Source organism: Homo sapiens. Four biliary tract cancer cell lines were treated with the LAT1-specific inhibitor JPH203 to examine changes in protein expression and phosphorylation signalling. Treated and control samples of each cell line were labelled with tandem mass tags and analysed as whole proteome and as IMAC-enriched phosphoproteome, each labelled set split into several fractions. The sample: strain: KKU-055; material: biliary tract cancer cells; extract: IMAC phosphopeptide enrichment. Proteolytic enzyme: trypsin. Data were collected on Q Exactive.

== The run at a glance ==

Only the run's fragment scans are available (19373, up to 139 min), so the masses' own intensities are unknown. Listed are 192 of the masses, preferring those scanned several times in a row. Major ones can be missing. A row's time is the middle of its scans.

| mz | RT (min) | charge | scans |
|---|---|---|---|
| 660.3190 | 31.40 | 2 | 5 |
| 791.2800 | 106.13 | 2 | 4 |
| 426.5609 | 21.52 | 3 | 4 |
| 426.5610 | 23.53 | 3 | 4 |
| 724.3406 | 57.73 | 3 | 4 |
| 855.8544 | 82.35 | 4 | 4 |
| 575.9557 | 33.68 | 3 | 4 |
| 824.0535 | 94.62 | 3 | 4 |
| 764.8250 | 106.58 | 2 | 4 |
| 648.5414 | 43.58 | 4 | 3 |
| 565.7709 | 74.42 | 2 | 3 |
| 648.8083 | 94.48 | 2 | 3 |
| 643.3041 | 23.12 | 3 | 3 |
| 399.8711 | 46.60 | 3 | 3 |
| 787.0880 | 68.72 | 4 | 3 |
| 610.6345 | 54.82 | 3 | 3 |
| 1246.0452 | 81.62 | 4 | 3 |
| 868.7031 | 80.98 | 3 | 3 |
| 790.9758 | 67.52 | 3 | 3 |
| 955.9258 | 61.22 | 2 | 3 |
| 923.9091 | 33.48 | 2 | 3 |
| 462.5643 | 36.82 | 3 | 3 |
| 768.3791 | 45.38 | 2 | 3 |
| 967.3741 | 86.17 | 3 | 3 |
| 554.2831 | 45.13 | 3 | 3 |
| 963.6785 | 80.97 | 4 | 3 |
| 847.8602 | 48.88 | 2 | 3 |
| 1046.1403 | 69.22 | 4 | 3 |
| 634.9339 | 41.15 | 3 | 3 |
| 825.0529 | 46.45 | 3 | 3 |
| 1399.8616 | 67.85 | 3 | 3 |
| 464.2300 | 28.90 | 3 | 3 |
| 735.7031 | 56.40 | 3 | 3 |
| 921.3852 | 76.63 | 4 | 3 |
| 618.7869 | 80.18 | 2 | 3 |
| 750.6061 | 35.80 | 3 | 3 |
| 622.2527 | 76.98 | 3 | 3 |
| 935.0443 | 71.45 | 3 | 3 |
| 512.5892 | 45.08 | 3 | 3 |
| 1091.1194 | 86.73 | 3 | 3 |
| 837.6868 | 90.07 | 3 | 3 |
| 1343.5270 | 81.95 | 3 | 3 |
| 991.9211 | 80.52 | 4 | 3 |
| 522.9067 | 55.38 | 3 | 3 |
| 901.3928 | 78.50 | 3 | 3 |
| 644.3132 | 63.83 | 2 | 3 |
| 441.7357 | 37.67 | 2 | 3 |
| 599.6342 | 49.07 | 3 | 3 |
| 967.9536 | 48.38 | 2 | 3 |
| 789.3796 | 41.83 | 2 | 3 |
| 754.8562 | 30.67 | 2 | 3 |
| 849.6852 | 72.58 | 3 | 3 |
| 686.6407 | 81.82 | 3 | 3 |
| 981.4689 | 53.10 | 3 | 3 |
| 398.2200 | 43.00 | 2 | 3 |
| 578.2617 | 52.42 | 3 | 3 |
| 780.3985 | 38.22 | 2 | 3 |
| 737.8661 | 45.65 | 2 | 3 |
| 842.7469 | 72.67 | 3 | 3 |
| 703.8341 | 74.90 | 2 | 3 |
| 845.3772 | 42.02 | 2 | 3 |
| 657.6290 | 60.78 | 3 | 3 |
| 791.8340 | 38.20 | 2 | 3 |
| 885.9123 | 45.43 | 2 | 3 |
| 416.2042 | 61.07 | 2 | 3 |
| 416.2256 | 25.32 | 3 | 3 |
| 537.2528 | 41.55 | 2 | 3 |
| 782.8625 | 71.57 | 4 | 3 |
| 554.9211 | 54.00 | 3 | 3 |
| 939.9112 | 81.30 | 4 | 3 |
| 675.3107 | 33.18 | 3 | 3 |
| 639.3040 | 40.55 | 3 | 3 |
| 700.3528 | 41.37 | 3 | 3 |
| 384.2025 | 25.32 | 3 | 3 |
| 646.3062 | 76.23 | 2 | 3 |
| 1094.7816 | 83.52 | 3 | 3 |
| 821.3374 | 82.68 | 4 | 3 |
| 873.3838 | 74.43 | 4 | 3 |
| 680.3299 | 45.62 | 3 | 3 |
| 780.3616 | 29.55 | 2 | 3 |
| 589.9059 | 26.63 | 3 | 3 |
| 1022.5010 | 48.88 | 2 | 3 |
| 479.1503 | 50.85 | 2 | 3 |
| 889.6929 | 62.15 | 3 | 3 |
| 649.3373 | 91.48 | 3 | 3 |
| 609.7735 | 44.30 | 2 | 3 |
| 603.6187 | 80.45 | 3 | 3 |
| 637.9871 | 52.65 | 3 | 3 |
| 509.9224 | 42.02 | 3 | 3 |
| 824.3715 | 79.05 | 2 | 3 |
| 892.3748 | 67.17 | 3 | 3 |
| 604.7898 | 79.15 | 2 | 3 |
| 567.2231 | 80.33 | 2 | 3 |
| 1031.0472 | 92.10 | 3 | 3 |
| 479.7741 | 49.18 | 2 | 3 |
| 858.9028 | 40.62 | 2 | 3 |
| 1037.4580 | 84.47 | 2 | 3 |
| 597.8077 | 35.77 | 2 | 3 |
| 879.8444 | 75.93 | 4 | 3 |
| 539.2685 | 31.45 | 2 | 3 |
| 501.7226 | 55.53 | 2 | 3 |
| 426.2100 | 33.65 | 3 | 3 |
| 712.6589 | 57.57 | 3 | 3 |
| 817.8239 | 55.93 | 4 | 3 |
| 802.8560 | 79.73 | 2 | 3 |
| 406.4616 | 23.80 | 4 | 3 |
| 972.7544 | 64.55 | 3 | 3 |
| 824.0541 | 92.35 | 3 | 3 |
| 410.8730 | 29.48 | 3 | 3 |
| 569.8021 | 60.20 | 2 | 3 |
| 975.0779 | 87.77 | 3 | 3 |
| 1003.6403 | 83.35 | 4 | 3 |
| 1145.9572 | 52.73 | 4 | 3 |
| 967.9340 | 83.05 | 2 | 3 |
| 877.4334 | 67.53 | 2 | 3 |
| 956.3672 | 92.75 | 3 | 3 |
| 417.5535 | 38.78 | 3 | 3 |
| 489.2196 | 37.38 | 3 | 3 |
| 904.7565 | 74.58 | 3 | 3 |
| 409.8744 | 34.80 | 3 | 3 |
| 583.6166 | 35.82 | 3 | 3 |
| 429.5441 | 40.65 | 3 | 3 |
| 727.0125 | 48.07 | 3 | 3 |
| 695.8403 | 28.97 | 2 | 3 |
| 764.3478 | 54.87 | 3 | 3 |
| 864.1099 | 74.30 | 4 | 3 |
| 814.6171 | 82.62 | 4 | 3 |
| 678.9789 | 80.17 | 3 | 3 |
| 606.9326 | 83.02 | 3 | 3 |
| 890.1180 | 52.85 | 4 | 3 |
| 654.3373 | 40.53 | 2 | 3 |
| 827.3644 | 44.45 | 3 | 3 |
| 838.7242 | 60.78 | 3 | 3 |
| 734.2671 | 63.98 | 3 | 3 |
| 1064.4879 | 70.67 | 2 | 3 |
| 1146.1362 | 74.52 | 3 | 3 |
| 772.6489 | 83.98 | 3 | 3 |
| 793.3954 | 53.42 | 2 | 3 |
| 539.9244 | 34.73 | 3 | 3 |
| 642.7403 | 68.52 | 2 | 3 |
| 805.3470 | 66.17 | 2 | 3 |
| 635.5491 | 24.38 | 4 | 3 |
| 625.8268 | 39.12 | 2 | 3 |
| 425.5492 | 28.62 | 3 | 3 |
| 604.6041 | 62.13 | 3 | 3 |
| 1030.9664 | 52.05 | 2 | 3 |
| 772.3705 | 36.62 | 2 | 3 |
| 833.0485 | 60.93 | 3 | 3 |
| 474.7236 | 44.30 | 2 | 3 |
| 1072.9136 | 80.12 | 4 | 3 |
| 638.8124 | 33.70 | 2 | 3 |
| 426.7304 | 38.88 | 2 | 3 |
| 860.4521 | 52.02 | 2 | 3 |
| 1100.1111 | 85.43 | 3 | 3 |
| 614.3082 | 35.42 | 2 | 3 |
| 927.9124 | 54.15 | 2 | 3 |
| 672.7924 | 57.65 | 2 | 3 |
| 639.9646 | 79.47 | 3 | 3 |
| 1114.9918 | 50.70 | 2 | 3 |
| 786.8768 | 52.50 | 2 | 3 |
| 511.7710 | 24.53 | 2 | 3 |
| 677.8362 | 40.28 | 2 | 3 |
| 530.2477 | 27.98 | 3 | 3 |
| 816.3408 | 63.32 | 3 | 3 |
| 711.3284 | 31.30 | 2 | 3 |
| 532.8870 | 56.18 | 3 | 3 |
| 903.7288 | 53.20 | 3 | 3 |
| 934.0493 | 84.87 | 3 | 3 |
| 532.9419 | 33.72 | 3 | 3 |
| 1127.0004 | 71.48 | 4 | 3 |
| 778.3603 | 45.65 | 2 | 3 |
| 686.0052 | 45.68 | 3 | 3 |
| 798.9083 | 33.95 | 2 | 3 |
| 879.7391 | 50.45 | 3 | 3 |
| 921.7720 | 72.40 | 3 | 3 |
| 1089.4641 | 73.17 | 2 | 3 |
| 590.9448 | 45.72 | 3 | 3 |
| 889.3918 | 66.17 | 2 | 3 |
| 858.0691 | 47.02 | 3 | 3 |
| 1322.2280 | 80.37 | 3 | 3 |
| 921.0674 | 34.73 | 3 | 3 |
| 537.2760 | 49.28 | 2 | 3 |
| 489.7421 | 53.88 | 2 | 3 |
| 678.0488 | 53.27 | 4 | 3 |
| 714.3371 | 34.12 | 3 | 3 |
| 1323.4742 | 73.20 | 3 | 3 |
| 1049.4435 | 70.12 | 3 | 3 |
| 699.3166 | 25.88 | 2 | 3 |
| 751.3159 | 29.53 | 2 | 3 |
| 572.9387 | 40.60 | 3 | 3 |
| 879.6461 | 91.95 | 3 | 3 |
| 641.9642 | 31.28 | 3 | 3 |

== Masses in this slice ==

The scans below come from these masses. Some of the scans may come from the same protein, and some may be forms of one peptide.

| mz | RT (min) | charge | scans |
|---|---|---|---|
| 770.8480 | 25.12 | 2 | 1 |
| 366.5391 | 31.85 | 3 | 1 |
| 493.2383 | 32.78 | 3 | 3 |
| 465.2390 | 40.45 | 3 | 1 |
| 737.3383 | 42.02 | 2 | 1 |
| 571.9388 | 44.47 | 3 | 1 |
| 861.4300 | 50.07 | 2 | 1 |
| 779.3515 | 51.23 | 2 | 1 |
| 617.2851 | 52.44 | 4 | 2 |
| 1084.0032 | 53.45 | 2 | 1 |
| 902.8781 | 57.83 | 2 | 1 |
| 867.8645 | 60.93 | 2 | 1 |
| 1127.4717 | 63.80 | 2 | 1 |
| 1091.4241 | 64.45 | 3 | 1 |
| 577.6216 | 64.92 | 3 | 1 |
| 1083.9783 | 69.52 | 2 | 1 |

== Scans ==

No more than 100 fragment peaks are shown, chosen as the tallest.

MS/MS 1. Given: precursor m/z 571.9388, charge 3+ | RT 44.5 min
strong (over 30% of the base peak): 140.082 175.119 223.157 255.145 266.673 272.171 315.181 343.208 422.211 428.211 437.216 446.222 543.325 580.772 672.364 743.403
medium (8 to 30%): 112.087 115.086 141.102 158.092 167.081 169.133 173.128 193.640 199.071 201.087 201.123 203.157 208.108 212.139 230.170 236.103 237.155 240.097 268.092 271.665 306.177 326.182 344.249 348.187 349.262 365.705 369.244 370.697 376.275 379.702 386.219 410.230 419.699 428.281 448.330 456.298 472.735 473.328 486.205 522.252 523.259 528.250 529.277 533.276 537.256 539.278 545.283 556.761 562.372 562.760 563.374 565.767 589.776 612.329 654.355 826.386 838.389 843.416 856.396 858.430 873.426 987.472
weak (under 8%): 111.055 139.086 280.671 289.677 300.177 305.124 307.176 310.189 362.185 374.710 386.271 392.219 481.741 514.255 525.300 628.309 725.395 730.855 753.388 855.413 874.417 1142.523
Ranked matches:
1. [+229.1629]-RSSS[+79.9663]EDAESLAPR	medium
2. [+229.1629]-RSS[+79.9663]SEDAESLAPR	very low
Source protein: La-related protein 7 (LARP7, Q4G0J3)
Peaks accounted for (best match):
imm R-NH3	112.087
y1-NH3+	158.092
internal SL-CO	173.128
y1+	175.119
b1++	193.640
internal AE	201.087
internal SL	201.123
cleaved tag	230.170
b2++	237.155
y2-NH3+	255.145
b3-H2O++	271.665
y2+	272.171
b3++	280.671
b4-H3PO4++	315.181
y3-NH3+	326.182
y3+	343.208
b5-H3PO4++	379.702
b1+	386.271
b6-H3PO4++	437.216
b7-H3PO4++	472.735
b6++	486.205
b8-H3PO4++	537.256
parent-H3PO4+++	539.278
y5+	543.325
b9-H3PO4++	580.772
y6-H2O+	654.355
y6+	672.364
y7-H2O+	725.395
y7+	743.403
y8+	858.430
b6-H3PO4+	873.426
y9+	987.472

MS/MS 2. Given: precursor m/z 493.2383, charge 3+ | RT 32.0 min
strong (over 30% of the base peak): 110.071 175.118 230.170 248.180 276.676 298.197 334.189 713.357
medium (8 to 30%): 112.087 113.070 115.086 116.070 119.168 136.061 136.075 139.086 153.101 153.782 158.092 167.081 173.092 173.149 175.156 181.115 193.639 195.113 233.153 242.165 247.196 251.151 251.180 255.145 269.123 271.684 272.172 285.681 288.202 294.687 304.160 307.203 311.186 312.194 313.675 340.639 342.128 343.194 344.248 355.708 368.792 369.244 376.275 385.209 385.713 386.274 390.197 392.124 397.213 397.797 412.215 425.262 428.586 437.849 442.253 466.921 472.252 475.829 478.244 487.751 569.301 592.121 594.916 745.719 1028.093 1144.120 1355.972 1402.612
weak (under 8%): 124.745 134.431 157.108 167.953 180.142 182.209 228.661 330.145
Ranked matches:
1. [+229.1629]-RPS[+79.9663]DSGPPAER	high
Source protein: Rhotekin (RTKN, Q9BST9)
Peaks accounted for:
imm R-NH3	112.087
y1-H2O+	157.108
y1-NH3+	158.092
y1+	175.118
b1++	193.639
cleaved tag	230.170
b2++	242.165
b3-H3PO4++	276.676
y2+	304.160
b4-H3PO4++	334.189
b1+	386.274
y4+	472.252
y5+	569.301
y7+	713.357

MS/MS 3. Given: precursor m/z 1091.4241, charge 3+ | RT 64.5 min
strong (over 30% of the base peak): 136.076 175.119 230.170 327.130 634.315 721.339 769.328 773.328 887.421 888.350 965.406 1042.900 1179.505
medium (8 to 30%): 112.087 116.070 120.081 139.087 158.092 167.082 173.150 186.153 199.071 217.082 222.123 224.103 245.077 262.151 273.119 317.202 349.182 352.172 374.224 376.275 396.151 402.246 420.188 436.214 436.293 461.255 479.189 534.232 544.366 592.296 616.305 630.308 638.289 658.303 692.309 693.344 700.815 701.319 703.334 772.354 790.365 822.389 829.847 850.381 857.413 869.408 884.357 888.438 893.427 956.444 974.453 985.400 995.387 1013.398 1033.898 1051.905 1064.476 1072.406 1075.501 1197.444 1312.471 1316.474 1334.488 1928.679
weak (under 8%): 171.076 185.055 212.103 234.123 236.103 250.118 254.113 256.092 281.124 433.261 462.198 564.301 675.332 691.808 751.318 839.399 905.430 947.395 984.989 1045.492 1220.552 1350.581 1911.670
Ranked matches:
1. [+229.1629]-SGSMEEDVDTS[+79.9663]PGGDYYTSPSS[+79.9663]PTSSSR	medium
2. [+229.1629]-SGSMEEDVDTSPGGDY[+79.9663]YTSPSS[+79.9663]PTSSSR	very low
3. [+229.1629]-SGSMEEDVDT[+79.9663]SPGGDYYTSPSS[+79.9663]PTSSSR	very low
4. [+229.1629]-SGSMEEDVDTSPGGDYY[+79.9663]TSPSS[+79.9663]PTSSSR	very low
Source protein: Nuclear factor 1 C-type (NFIC, P08651)
Peaks accounted for (best match):
imm R-NH3	112.087
imm Y	136.076
y1-NH3+	158.092
y1+	175.119
internal PGG	212.103
cleaved tag	230.170
y2+	262.151
b1+	317.202
internal PGGD	327.130
y3+	349.182
y7-H3PO4++	352.172
b2+	374.224
a3+	433.261
y4+	436.214
b3+	461.255
a4+	564.301
b4+	592.296
y6-H2O+	616.305
y6+	634.315
a5+	693.344
y13-H3PO4++	701.319
b5-H2O+	703.334
b5+	721.339
y8-H3PO4+	790.365
a6+	822.389
b6+	850.381
y9-H3PO4+	887.421
y8+	888.350
b7-H2O+	947.395
b7+	965.406
y10-H3PO4+	974.453
y9+	985.400
b8+	1064.476
y11-H3PO4+	1075.501
b9+	1179.505

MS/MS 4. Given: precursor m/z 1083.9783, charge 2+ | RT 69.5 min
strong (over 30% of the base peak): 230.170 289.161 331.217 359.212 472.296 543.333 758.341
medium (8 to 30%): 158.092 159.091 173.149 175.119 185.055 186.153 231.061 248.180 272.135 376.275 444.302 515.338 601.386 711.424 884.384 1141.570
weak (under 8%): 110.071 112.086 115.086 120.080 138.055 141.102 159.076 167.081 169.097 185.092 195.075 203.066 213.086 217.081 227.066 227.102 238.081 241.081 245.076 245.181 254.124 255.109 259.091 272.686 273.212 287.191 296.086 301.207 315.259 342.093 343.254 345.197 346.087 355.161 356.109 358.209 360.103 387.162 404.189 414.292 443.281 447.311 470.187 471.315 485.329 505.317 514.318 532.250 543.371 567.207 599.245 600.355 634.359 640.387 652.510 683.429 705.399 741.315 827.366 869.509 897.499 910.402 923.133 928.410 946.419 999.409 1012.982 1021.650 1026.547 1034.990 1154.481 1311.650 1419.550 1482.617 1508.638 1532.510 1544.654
Ranked matches:
1. [+229.1629]-ELAPAWEDTS[+79.9663]PEQDNR	fairly high
2. [+229.1629]-ELAPAWEDT[+79.9663]SPEQDNR	very low
Source protein: Microtubule-associated protein 1A (MAP1A, P78559)
Peaks accounted for (best match):
imm R-NH3	112.086
internal AP-CO	141.102
y1-NH3+	158.092
imm W	159.091
internal AP	169.097
y1+	175.119
internal DT	217.081
internal ED-H2O	227.066
internal PE	227.102
cleaved tag	230.170
internal ED	245.076
y2-NH3+	272.135
y2+	289.161
a1+	331.217
internal PEQ	355.161
b1+	359.212
y3-NH3+	387.162
y3+	404.189
a2+	444.302
internal PEQD	470.187
b2+	472.296
a3+	515.338
y4+	532.250
b3+	543.333
internal PAWED	599.245
b4+	640.387
a5+	683.429
b5+	711.424
y6-NH3+	741.315
y6+	758.341
y7-H3PO4+	827.366
a6+	869.509
b6+	897.499
y8-H3PO4+	928.410
b7+	1026.547
parent-H3PO4++	1034.990
b8+	1141.570
b10-H3PO4+	1311.650

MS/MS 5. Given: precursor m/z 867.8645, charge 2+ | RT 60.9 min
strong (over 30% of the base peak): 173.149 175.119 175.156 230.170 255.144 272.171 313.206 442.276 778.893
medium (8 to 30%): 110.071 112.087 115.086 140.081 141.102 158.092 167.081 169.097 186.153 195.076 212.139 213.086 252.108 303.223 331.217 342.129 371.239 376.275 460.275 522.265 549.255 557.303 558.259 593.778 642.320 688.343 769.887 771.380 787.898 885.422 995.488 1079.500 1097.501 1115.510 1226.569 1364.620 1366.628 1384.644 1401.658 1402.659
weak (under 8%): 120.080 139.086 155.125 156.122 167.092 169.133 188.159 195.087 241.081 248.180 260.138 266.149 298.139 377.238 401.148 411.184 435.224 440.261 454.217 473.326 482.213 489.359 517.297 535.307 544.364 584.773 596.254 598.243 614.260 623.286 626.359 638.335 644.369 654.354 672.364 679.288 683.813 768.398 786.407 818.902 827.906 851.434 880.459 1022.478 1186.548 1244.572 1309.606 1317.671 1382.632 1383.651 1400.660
Ranked matches:
1. [+229.1629]-T[+79.9663]FGHNT[+79.9663]MDAVPR	high
Source protein: Solute carrier family 12 member 2 (SLC12A2, P55011)
Peaks accounted for:
imm H	110.071
imm R-NH3	112.087
imm F	120.080
y1-NH3+	158.092
y1+	175.119
cleaved tag	230.170
y2-NH3+	255.144
y2+	272.171
y3+	371.239
b1+	411.184
y4+	442.276
b2-H3PO4+	460.275
b3-H3PO4+	517.297
y5+	557.303
b8-H3PO4++	598.243
b4-H3PO4+	654.354
y6+	688.343
b5-H3PO4+	768.398
y7-H3PO4+	771.380
y8-H3PO4+	885.422
y9-H3PO4+	1022.478
y10-H3PO4+	1079.500
y11-H3PO4+	1226.569

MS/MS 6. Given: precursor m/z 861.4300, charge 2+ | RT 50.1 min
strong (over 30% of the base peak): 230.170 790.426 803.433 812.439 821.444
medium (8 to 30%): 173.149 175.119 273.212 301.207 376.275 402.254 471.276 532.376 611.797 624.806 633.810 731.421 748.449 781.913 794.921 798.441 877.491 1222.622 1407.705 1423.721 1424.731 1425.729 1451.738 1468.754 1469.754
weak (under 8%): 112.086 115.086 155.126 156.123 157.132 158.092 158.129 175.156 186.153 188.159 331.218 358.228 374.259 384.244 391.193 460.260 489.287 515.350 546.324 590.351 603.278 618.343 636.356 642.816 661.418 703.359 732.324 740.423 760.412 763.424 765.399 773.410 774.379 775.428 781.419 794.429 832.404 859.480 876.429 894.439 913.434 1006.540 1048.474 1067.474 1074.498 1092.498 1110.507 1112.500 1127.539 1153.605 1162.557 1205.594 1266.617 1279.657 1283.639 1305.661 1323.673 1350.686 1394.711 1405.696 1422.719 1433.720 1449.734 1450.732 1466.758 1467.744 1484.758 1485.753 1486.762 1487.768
Ranked matches:
1. [+229.1629]-ATS[+79.9663]FEESERK[+229.1629]	high
Source protein: Rho GTPase-activating protein 29 (ARHGAP29, Q52LW3)
Peaks accounted for:
imm R-NH3	112.086
cleaved tag	230.170
a1+	273.212
b1+	301.207
a2+	374.259
y1+	376.275
b2-H2O+	384.244
b2+	402.254
b3-H3PO4+	471.276
y2-NH3+	515.350
y2+	532.376
b4-H3PO4+	618.343
b9-H3PO4++	624.806
y3+	661.418
y4-NH3+	731.421
y4+	748.449
parent-H3PO4++	812.439
y5-H2O+	859.480
b6-H3PO4+	876.429
y5+	877.491
y6+	1006.540
b8-H3PO4+	1092.498
y7+	1153.605
y8-H3PO4+	1222.622
y9-H3PO4+	1323.673

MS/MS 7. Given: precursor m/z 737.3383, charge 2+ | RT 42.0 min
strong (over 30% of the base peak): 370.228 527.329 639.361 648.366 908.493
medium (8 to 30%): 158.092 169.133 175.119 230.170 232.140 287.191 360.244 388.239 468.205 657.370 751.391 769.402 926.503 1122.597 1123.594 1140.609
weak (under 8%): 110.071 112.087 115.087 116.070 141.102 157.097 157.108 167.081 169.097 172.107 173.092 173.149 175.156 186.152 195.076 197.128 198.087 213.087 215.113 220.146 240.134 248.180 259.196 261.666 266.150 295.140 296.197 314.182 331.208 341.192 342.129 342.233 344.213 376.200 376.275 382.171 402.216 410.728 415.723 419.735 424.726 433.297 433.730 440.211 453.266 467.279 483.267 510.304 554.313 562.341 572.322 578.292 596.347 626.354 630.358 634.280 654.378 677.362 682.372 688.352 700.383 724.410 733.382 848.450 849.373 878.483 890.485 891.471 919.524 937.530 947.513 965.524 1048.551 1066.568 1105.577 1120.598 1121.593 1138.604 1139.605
Ranked matches:
1. [+229.1629]-GT[+79.9663]PSQS[+79.9663]PVVGR	high
Source protein: Arf-GAP domain and FG repeat-containing protein 1 (AGFG1, P52594)
Peaks accounted for:
imm R-NH3	112.087
internal VG	157.097
y1-H2O+	157.108
y1-NH3+	158.092
internal PV-CO	169.133
y1+	175.119
internal PV	197.128
y2-NH3+	215.113
cleaved tag	230.170
y2+	232.140
a1+	259.196
b1+	287.191
internal PVV	296.197
y3-NH3+	314.182
y3+	331.208
b2-H3PO4+	370.228
a2+	440.211
b3-H3PO4+	467.279
b2+	468.205
y5-NH3+	510.304
y5+	527.329
b4-H3PO4+	554.313
y6-H3PO4+	596.347
b4-H2O+	634.280
b5-H3PO4+	682.372
parent-H3PO4++	688.352
y7-H3PO4+	724.410
b6-H3PO4+	849.373
y9-H3PO4+	908.493

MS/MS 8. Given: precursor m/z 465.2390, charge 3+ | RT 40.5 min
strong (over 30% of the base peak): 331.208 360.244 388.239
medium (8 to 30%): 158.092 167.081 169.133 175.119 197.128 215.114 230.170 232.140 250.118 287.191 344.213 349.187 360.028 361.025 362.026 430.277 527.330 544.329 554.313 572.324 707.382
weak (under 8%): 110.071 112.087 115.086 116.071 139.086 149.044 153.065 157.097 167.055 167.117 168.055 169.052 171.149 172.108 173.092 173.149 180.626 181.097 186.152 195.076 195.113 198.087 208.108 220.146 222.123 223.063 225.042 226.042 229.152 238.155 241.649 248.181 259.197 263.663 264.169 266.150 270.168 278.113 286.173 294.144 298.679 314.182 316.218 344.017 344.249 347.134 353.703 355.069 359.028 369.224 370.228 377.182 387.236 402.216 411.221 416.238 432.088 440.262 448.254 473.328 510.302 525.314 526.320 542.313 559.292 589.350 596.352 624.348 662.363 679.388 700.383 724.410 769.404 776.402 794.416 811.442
Relative to scan 7, the neutral mass is about 79.97 Da lighter. Recurring here: that scan's b1+, y1+, y2+, y3+ and y5+. Moved by the same mass: that scan's b2+ to 388.239.
Ranked matches:
1. [+229.1629]-GTPSQS[+79.9663]PVVGR	high
Source protein: Arf-GAP domain and FG repeat-containing protein 1 (AGFG1, P52594)
Peaks accounted for:
imm R-NH3	112.087
internal VG	157.097
y1-NH3+	158.092
internal PV-CO	169.133
y1+	175.119
internal PV	197.128
y2-NH3+	215.114
cleaved tag	230.170
y2+	232.140
a1+	259.197
y5++	264.169
b1+	287.191
y6-H3PO4++	298.679
y3-NH3+	314.182
y3+	331.208
a2+	360.244
b2-H2O+	370.228
b2+	388.239
y4+	430.277
y5-NH3+	510.302
y5+	527.330
a4+	544.329
b4-H2O+	554.313
b4+	572.324
y6-H3PO4+	596.352
b5+	700.383
y7-H3PO4+	724.410
b6-H3PO4+	769.404
y8-H3PO4+	811.442

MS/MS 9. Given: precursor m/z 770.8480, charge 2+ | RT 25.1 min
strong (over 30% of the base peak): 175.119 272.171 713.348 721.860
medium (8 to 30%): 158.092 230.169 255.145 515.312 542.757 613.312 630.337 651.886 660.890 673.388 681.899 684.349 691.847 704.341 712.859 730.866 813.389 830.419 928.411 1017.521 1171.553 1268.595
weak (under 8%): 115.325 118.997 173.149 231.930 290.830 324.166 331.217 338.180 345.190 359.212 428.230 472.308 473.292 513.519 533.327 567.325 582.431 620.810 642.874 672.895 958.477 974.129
Ranked matches:
1. [+229.1629]-ERDAEQSGS[+79.9663]PR	fairly high
Source protein: Nuclear factor 1 C-type (NFIC, P08651)
Peaks accounted for:
y1-NH3+	158.092
y1+	175.119
cleaved tag	230.169
y2-NH3+	255.145
y2+	272.171
a1+	331.217
b1+	359.212
b2+	515.312
b3-NH3+	613.312
b3+	630.337
b4-NH3+	684.349
parent-H3PO4++	721.860
b5-NH3+	813.389
b5+	830.419
y9-H3PO4+	928.411
b6+	958.477
b9-H3PO4+	1171.553
b10-H3PO4+	1268.595

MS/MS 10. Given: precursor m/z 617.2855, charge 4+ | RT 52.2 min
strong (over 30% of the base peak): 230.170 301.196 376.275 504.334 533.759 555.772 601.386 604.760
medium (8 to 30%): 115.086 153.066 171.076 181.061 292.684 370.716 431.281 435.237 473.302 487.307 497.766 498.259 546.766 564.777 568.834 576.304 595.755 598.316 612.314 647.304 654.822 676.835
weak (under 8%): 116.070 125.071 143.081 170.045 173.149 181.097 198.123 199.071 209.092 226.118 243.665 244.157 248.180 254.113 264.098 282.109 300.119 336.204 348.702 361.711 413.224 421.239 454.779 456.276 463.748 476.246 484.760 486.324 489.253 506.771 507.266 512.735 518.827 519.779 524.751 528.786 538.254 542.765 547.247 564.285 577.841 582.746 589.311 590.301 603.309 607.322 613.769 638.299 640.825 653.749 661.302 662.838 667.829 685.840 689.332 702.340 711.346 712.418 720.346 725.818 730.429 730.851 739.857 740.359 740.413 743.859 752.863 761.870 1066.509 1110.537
Ranked matches:
1. [+229.1629]-SRPTS[+79.9663]EGS[+79.9663]DIESTEPQK[+229.1629]	fairly high
2. [+229.1629]-SRPT[+79.9663]SEGS[+79.9663]DIESTEPQK[+229.1629]	very low
Source protein: La-related protein 7 (LARP7, Q4G0J3)
Peaks accounted for (best match):
internal PQ-CO	198.123
internal PQ	226.118
cleaved tag	230.170
y2-NH3++	244.157
y3-NH3++	292.684
y3++	301.196
b4++	336.204
b5-H3PO4++	370.716
y1+	376.275
b6-H3PO4++	435.237
b2-NH3+	456.276
b7-H3PO4++	463.748
b2+	473.302
y2-H2O+	486.324
y2-NH3+	487.307
y2+	504.334
b7++	512.735
b8-H3PO4++	547.247
y3+	601.386
b9-H3PO4++	604.760
b9++	653.749
b10-H3PO4++	661.302
y4-H2O+	712.418
b11-H3PO4++	725.818
y4+	730.429

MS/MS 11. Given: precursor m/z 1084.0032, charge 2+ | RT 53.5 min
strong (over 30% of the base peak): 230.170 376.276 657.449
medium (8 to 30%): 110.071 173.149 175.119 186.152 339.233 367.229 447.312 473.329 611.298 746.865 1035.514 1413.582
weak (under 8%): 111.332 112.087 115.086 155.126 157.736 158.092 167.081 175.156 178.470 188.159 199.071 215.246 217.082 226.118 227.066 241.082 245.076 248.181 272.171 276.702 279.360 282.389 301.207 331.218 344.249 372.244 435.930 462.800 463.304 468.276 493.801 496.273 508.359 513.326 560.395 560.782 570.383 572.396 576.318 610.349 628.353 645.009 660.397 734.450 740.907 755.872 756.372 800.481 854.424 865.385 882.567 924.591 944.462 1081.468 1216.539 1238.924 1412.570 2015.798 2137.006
Ranked matches:
1. [+229.1629]-HEDGTQS[+79.9663]DSEDPLAK[+229.1629]	low
2. [+229.1629]-HEDGT[+79.9663]QSDSEDPLAK[+229.1629]	low
3. [+229.1629]-HEDGTQSDS[+79.9663]EDPLAK[+229.1629]	very low
Source protein: Centrosomal protein of 170 kDa protein B (CEP170B, Q9Y4F5)
Peaks accounted for (best match):
imm H	110.071
cleaved tag	230.170
a1+	339.233
b1+	367.229
y1+	376.276
y2+	447.312
a2+	468.276
b2+	496.273
y3+	560.395
b3+	611.298
y4+	657.449
b8-H3PO4+	1081.468
b11-H3PO4+	1412.570
b11-H3PO4+ isotope	1413.582

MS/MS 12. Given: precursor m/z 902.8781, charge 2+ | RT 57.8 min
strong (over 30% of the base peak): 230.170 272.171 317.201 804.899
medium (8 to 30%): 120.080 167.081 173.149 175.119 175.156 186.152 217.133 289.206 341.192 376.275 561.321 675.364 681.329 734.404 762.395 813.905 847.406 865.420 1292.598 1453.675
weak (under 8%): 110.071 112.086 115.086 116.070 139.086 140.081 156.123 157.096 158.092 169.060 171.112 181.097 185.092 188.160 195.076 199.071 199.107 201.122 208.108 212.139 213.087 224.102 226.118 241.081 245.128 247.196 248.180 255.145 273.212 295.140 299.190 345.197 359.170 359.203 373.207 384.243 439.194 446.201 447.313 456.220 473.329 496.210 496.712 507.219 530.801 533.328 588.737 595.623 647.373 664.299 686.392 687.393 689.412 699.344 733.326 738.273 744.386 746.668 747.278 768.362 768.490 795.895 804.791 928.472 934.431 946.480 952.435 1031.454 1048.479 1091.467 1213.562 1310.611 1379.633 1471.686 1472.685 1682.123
Ranked matches:
1. [+229.1629]-SPFNS[+79.9663]PSPQDS[+79.9663]PR	medium
2. [+229.1629]-SPFNSPS[+79.9663]PQDS[+79.9663]PR	very low
Source protein: Nuclear factor 1 C-type (NFIC, P08651)
Peaks accounted for (best match):
imm R-NH3	112.086
imm F	120.080
y1-NH3+	158.092
y1+	175.119
cleaved tag	230.170
y2-NH3+	255.145
y2+	272.171
a1+	289.206
b1+	317.201
y3-H3PO4+	341.192
internal PFN	359.170
y4-H3PO4+	456.220
a3+	533.328
b3+	561.321
a4+	647.373
b4+	675.364
y6-H3PO4+	681.329
b5-H3PO4+	744.386
y7-H3PO4+	768.362
y8-H3PO4+	865.420
b7-H3PO4+	928.472

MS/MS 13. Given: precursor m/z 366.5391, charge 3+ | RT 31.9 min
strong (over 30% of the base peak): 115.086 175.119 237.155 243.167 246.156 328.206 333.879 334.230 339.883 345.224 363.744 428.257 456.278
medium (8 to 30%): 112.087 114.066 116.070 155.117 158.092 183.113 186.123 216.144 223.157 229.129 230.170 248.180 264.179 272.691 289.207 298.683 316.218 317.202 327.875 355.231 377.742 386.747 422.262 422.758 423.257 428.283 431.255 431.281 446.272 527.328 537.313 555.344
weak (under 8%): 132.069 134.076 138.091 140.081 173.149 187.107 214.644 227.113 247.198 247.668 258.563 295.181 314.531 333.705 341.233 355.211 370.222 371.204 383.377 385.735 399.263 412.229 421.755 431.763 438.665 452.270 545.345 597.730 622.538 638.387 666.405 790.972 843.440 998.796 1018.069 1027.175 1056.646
Ranked matches:
1. [+229.1629]-SRVT[+79.9663]VAR	high
Source protein: Rhotekin (RTKN, Q9BST9)
Peaks accounted for:
imm R-NH3	112.087
y1-NH3+	158.092
y1+	175.119
y2-NH3+	229.129
cleaved tag	230.170
b2++	237.155
y2+	246.156
a1+	289.207
b1+	317.202
b4-H3PO4++	328.206
parent-H3PO4+++	333.879
y3+	345.224
b5-H3PO4++	377.742
y4-H3PO4+	428.257
b2-NH3+	456.278
y5-H3PO4+	527.328
b3-NH3+	555.344

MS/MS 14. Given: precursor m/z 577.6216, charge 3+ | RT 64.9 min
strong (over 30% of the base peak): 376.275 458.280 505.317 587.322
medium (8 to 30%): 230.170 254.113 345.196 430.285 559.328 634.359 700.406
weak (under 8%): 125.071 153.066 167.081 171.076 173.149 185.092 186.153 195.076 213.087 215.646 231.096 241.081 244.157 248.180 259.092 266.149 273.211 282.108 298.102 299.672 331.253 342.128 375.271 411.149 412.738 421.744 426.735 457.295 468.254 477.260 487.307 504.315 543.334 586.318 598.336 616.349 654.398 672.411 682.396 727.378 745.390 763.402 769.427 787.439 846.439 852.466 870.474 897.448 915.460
Ranked matches:
1. [+229.1629]-DIEIST[+79.9663]EEEK[+229.1629]	medium
2. [+229.1629]-DIEIS[+79.9663]TEEEK[+229.1629]	very low
Source protein: La-related protein 7 (LARP7, Q4G0J3)
Peaks accounted for (best match):
cleaved tag	230.170
internal EE-CO	231.096
internal EE-H2O	241.081
y2-H2O++	244.157
internal EE	259.092
b1+	345.196
y1+	376.275
a2+	430.285
b2+	458.280
y2-H2O+	487.307
y2+	505.317
a3+	559.328
b3+	587.322
y3-H2O+	616.349
y3+	634.359
a4+	672.411
b4-H2O+	682.396
b4+	700.406
y4-H2O+	745.390
y4+	763.402
b5-H2O+	769.427
b5+	787.439
y5-H3PO4+	846.439
b6-H3PO4+	870.474

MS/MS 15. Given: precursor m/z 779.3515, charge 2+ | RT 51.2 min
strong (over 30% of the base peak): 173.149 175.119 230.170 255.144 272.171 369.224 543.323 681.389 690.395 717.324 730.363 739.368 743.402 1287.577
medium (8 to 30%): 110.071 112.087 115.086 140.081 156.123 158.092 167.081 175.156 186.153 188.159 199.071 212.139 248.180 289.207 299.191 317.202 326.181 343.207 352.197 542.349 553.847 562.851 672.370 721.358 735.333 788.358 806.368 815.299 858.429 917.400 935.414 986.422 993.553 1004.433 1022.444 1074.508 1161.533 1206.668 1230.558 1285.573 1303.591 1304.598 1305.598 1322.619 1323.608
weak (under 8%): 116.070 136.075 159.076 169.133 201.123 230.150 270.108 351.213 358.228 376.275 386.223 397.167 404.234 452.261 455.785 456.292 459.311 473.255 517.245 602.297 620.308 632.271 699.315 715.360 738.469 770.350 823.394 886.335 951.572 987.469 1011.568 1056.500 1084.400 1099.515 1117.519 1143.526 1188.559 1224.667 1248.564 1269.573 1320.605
Ranked matches:
1. [+229.1629]-S[+79.9663]SSEDAESLAPR	low
2. [+229.1629]-SSS[+79.9663]EDAESLAPR	very low
3. [+229.1629]-SS[+79.9663]SEDAESLAPR	very low
Source protein: La-related protein 7 (LARP7, Q4G0J3)
Peaks accounted for (best match):
imm R-NH3	112.087
y1-NH3+	158.092
y1+	175.119
cleaved tag	230.170
y2-NH3+	255.144
y2+	272.171
y3-NH3+	326.181
y3+	343.207
b2-H3PO4+	386.223
b1+	397.167
y4+	456.292
b3-H3PO4+	473.255
y5+	543.323
b4-H3PO4+	602.297
y6+	672.370
b5-H3PO4+	717.324
parent-H3PO4++	730.363
y7+	743.402
parent-H2O++	770.350
b6-H3PO4+	788.358
b5+	815.299
y8+	858.429
b6+	886.335
b7-H3PO4+	917.400
y9+	987.469
b8-H3PO4+	1004.433
y10-H2O+	1056.500
y10+	1074.508
b8-H2O+	1084.400
b9-H3PO4+	1117.519
y11-H2O+	1143.526
y11+	1161.533
b10-H3PO4+	1188.559

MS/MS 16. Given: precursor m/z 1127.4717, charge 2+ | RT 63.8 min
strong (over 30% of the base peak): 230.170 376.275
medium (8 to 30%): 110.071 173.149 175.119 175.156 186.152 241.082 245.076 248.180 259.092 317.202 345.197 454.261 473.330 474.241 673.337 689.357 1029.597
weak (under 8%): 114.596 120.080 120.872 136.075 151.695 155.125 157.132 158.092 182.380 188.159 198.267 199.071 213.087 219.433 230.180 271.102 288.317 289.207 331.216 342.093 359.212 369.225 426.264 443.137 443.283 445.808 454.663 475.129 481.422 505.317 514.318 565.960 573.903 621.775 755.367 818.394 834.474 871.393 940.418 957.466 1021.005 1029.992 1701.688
Ranked matches:
1. [+229.1629]-SHWDDS[+79.9663]TS[+79.9663]DSELEK[+229.1629]	low
2. [+229.1629]-SHWDDS[+79.9663]T[+79.9663]SDSELEK[+229.1629]	very low
3. [+229.1629]-SHWDDST[+79.9663]S[+79.9663]DSELEK[+229.1629]	very low
Source protein: Microtubule-associated protein 1A (MAP1A, P78559)
Peaks accounted for (best match):
imm H	110.071
cleaved tag	230.170
a1+	289.207
b1+	317.202
y1+	376.275
a2+	426.264
b2+	454.261
y2+	505.317
b4+	755.367
y5+	834.474

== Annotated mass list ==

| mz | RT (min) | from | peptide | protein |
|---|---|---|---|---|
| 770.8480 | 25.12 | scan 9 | [+229.1629]-ERDAEQSGS[+79.9663]PR | NFIC |
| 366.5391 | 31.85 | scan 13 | [+229.1629]-SRVT[+79.9663]VAR | RTKN |
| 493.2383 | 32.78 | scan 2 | [+229.1629]-RPS[+79.9663]DSGPPAER | RTKN |
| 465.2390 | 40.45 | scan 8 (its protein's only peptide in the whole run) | [+229.1629]-GTPSQS[+79.9663]PVVGR | AGFG1 (rests on one peptide) |
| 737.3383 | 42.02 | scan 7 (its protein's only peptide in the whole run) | [+229.1629]-GT[+79.9663]PSQS[+79.9663]PVVGR | AGFG1 (rests on one peptide) |
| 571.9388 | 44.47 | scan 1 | [+229.1629]-RSSS[+79.9663]EDAESLAPR (site uncertain) | LARP7 |
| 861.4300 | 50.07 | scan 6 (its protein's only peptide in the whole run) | [+229.1629]-ATS[+79.9663]FEESERK[+229.1629] | ARHGAP29 (rests on one peptide) |
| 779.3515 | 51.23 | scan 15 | [+229.1629]-S[+79.9663]SSEDAESLAPR (site uncertain) | LARP7 |
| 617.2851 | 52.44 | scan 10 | [+229.1629]-SRPTS[+79.9663]EGS[+79.9663]DIESTEPQK[+229.1629] (site uncertain) | LARP7 |
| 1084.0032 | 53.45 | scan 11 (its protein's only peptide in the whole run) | [+229.1629]-HEDGTQS[+79.9663]DSEDPLAK[+229.1629] (site uncertain) | CEP170B (rests on one peptide) |
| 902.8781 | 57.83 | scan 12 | [+229.1629]-SPFNS[+79.9663]PSPQDS[+79.9663]PR (site uncertain) | NFIC |
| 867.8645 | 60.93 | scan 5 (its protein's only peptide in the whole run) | [+229.1629]-T[+79.9663]FGHNT[+79.9663]MDAVPR | SLC12A2 (rests on one peptide) |
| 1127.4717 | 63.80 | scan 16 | [+229.1629]-SHWDDS[+79.9663]TS[+79.9663]DSELEK[+229.1629] (site uncertain) | MAP1A |
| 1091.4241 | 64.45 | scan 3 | [+229.1629]-SGSMEEDVDTS[+79.9663]PGGDYYTSPSS[+79.9663]PTSSSR (site uncertain) | NFIC |
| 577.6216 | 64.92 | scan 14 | [+229.1629]-DIEIST[+79.9663]EEEK[+229.1629] (site uncertain) | LARP7 |
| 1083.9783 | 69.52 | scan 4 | [+229.1629]-ELAPAWEDTS[+79.9663]PEQDNR (site uncertain) | MAP1A |

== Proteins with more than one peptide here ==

- Scans 1, 10, 14 and 15: 4 peptides of La-related protein 7 (LARP7, Q4G0J3). These scans cover residues 254-270, 297-309 and 333-342 of its 582 residues.
- Scans 2 and 13: 2 peptides of Rhotekin (RTKN, Q9BST9). These scans cover residues 8-14 and 104-114 of its 563 residues.
- Scans 3, 9 and 12: 3 peptides of Nuclear factor 1 C-type (NFIC, P08651). These scans cover residues 186-196, 284-311 and 333-345 of its 508 residues.
- Scans 4 and 16: 2 peptides of Microtubule-associated protein 1A (MAP1A, P78559). These scans cover residues 1666-1681 and 2099-2112 of its 2803 residues.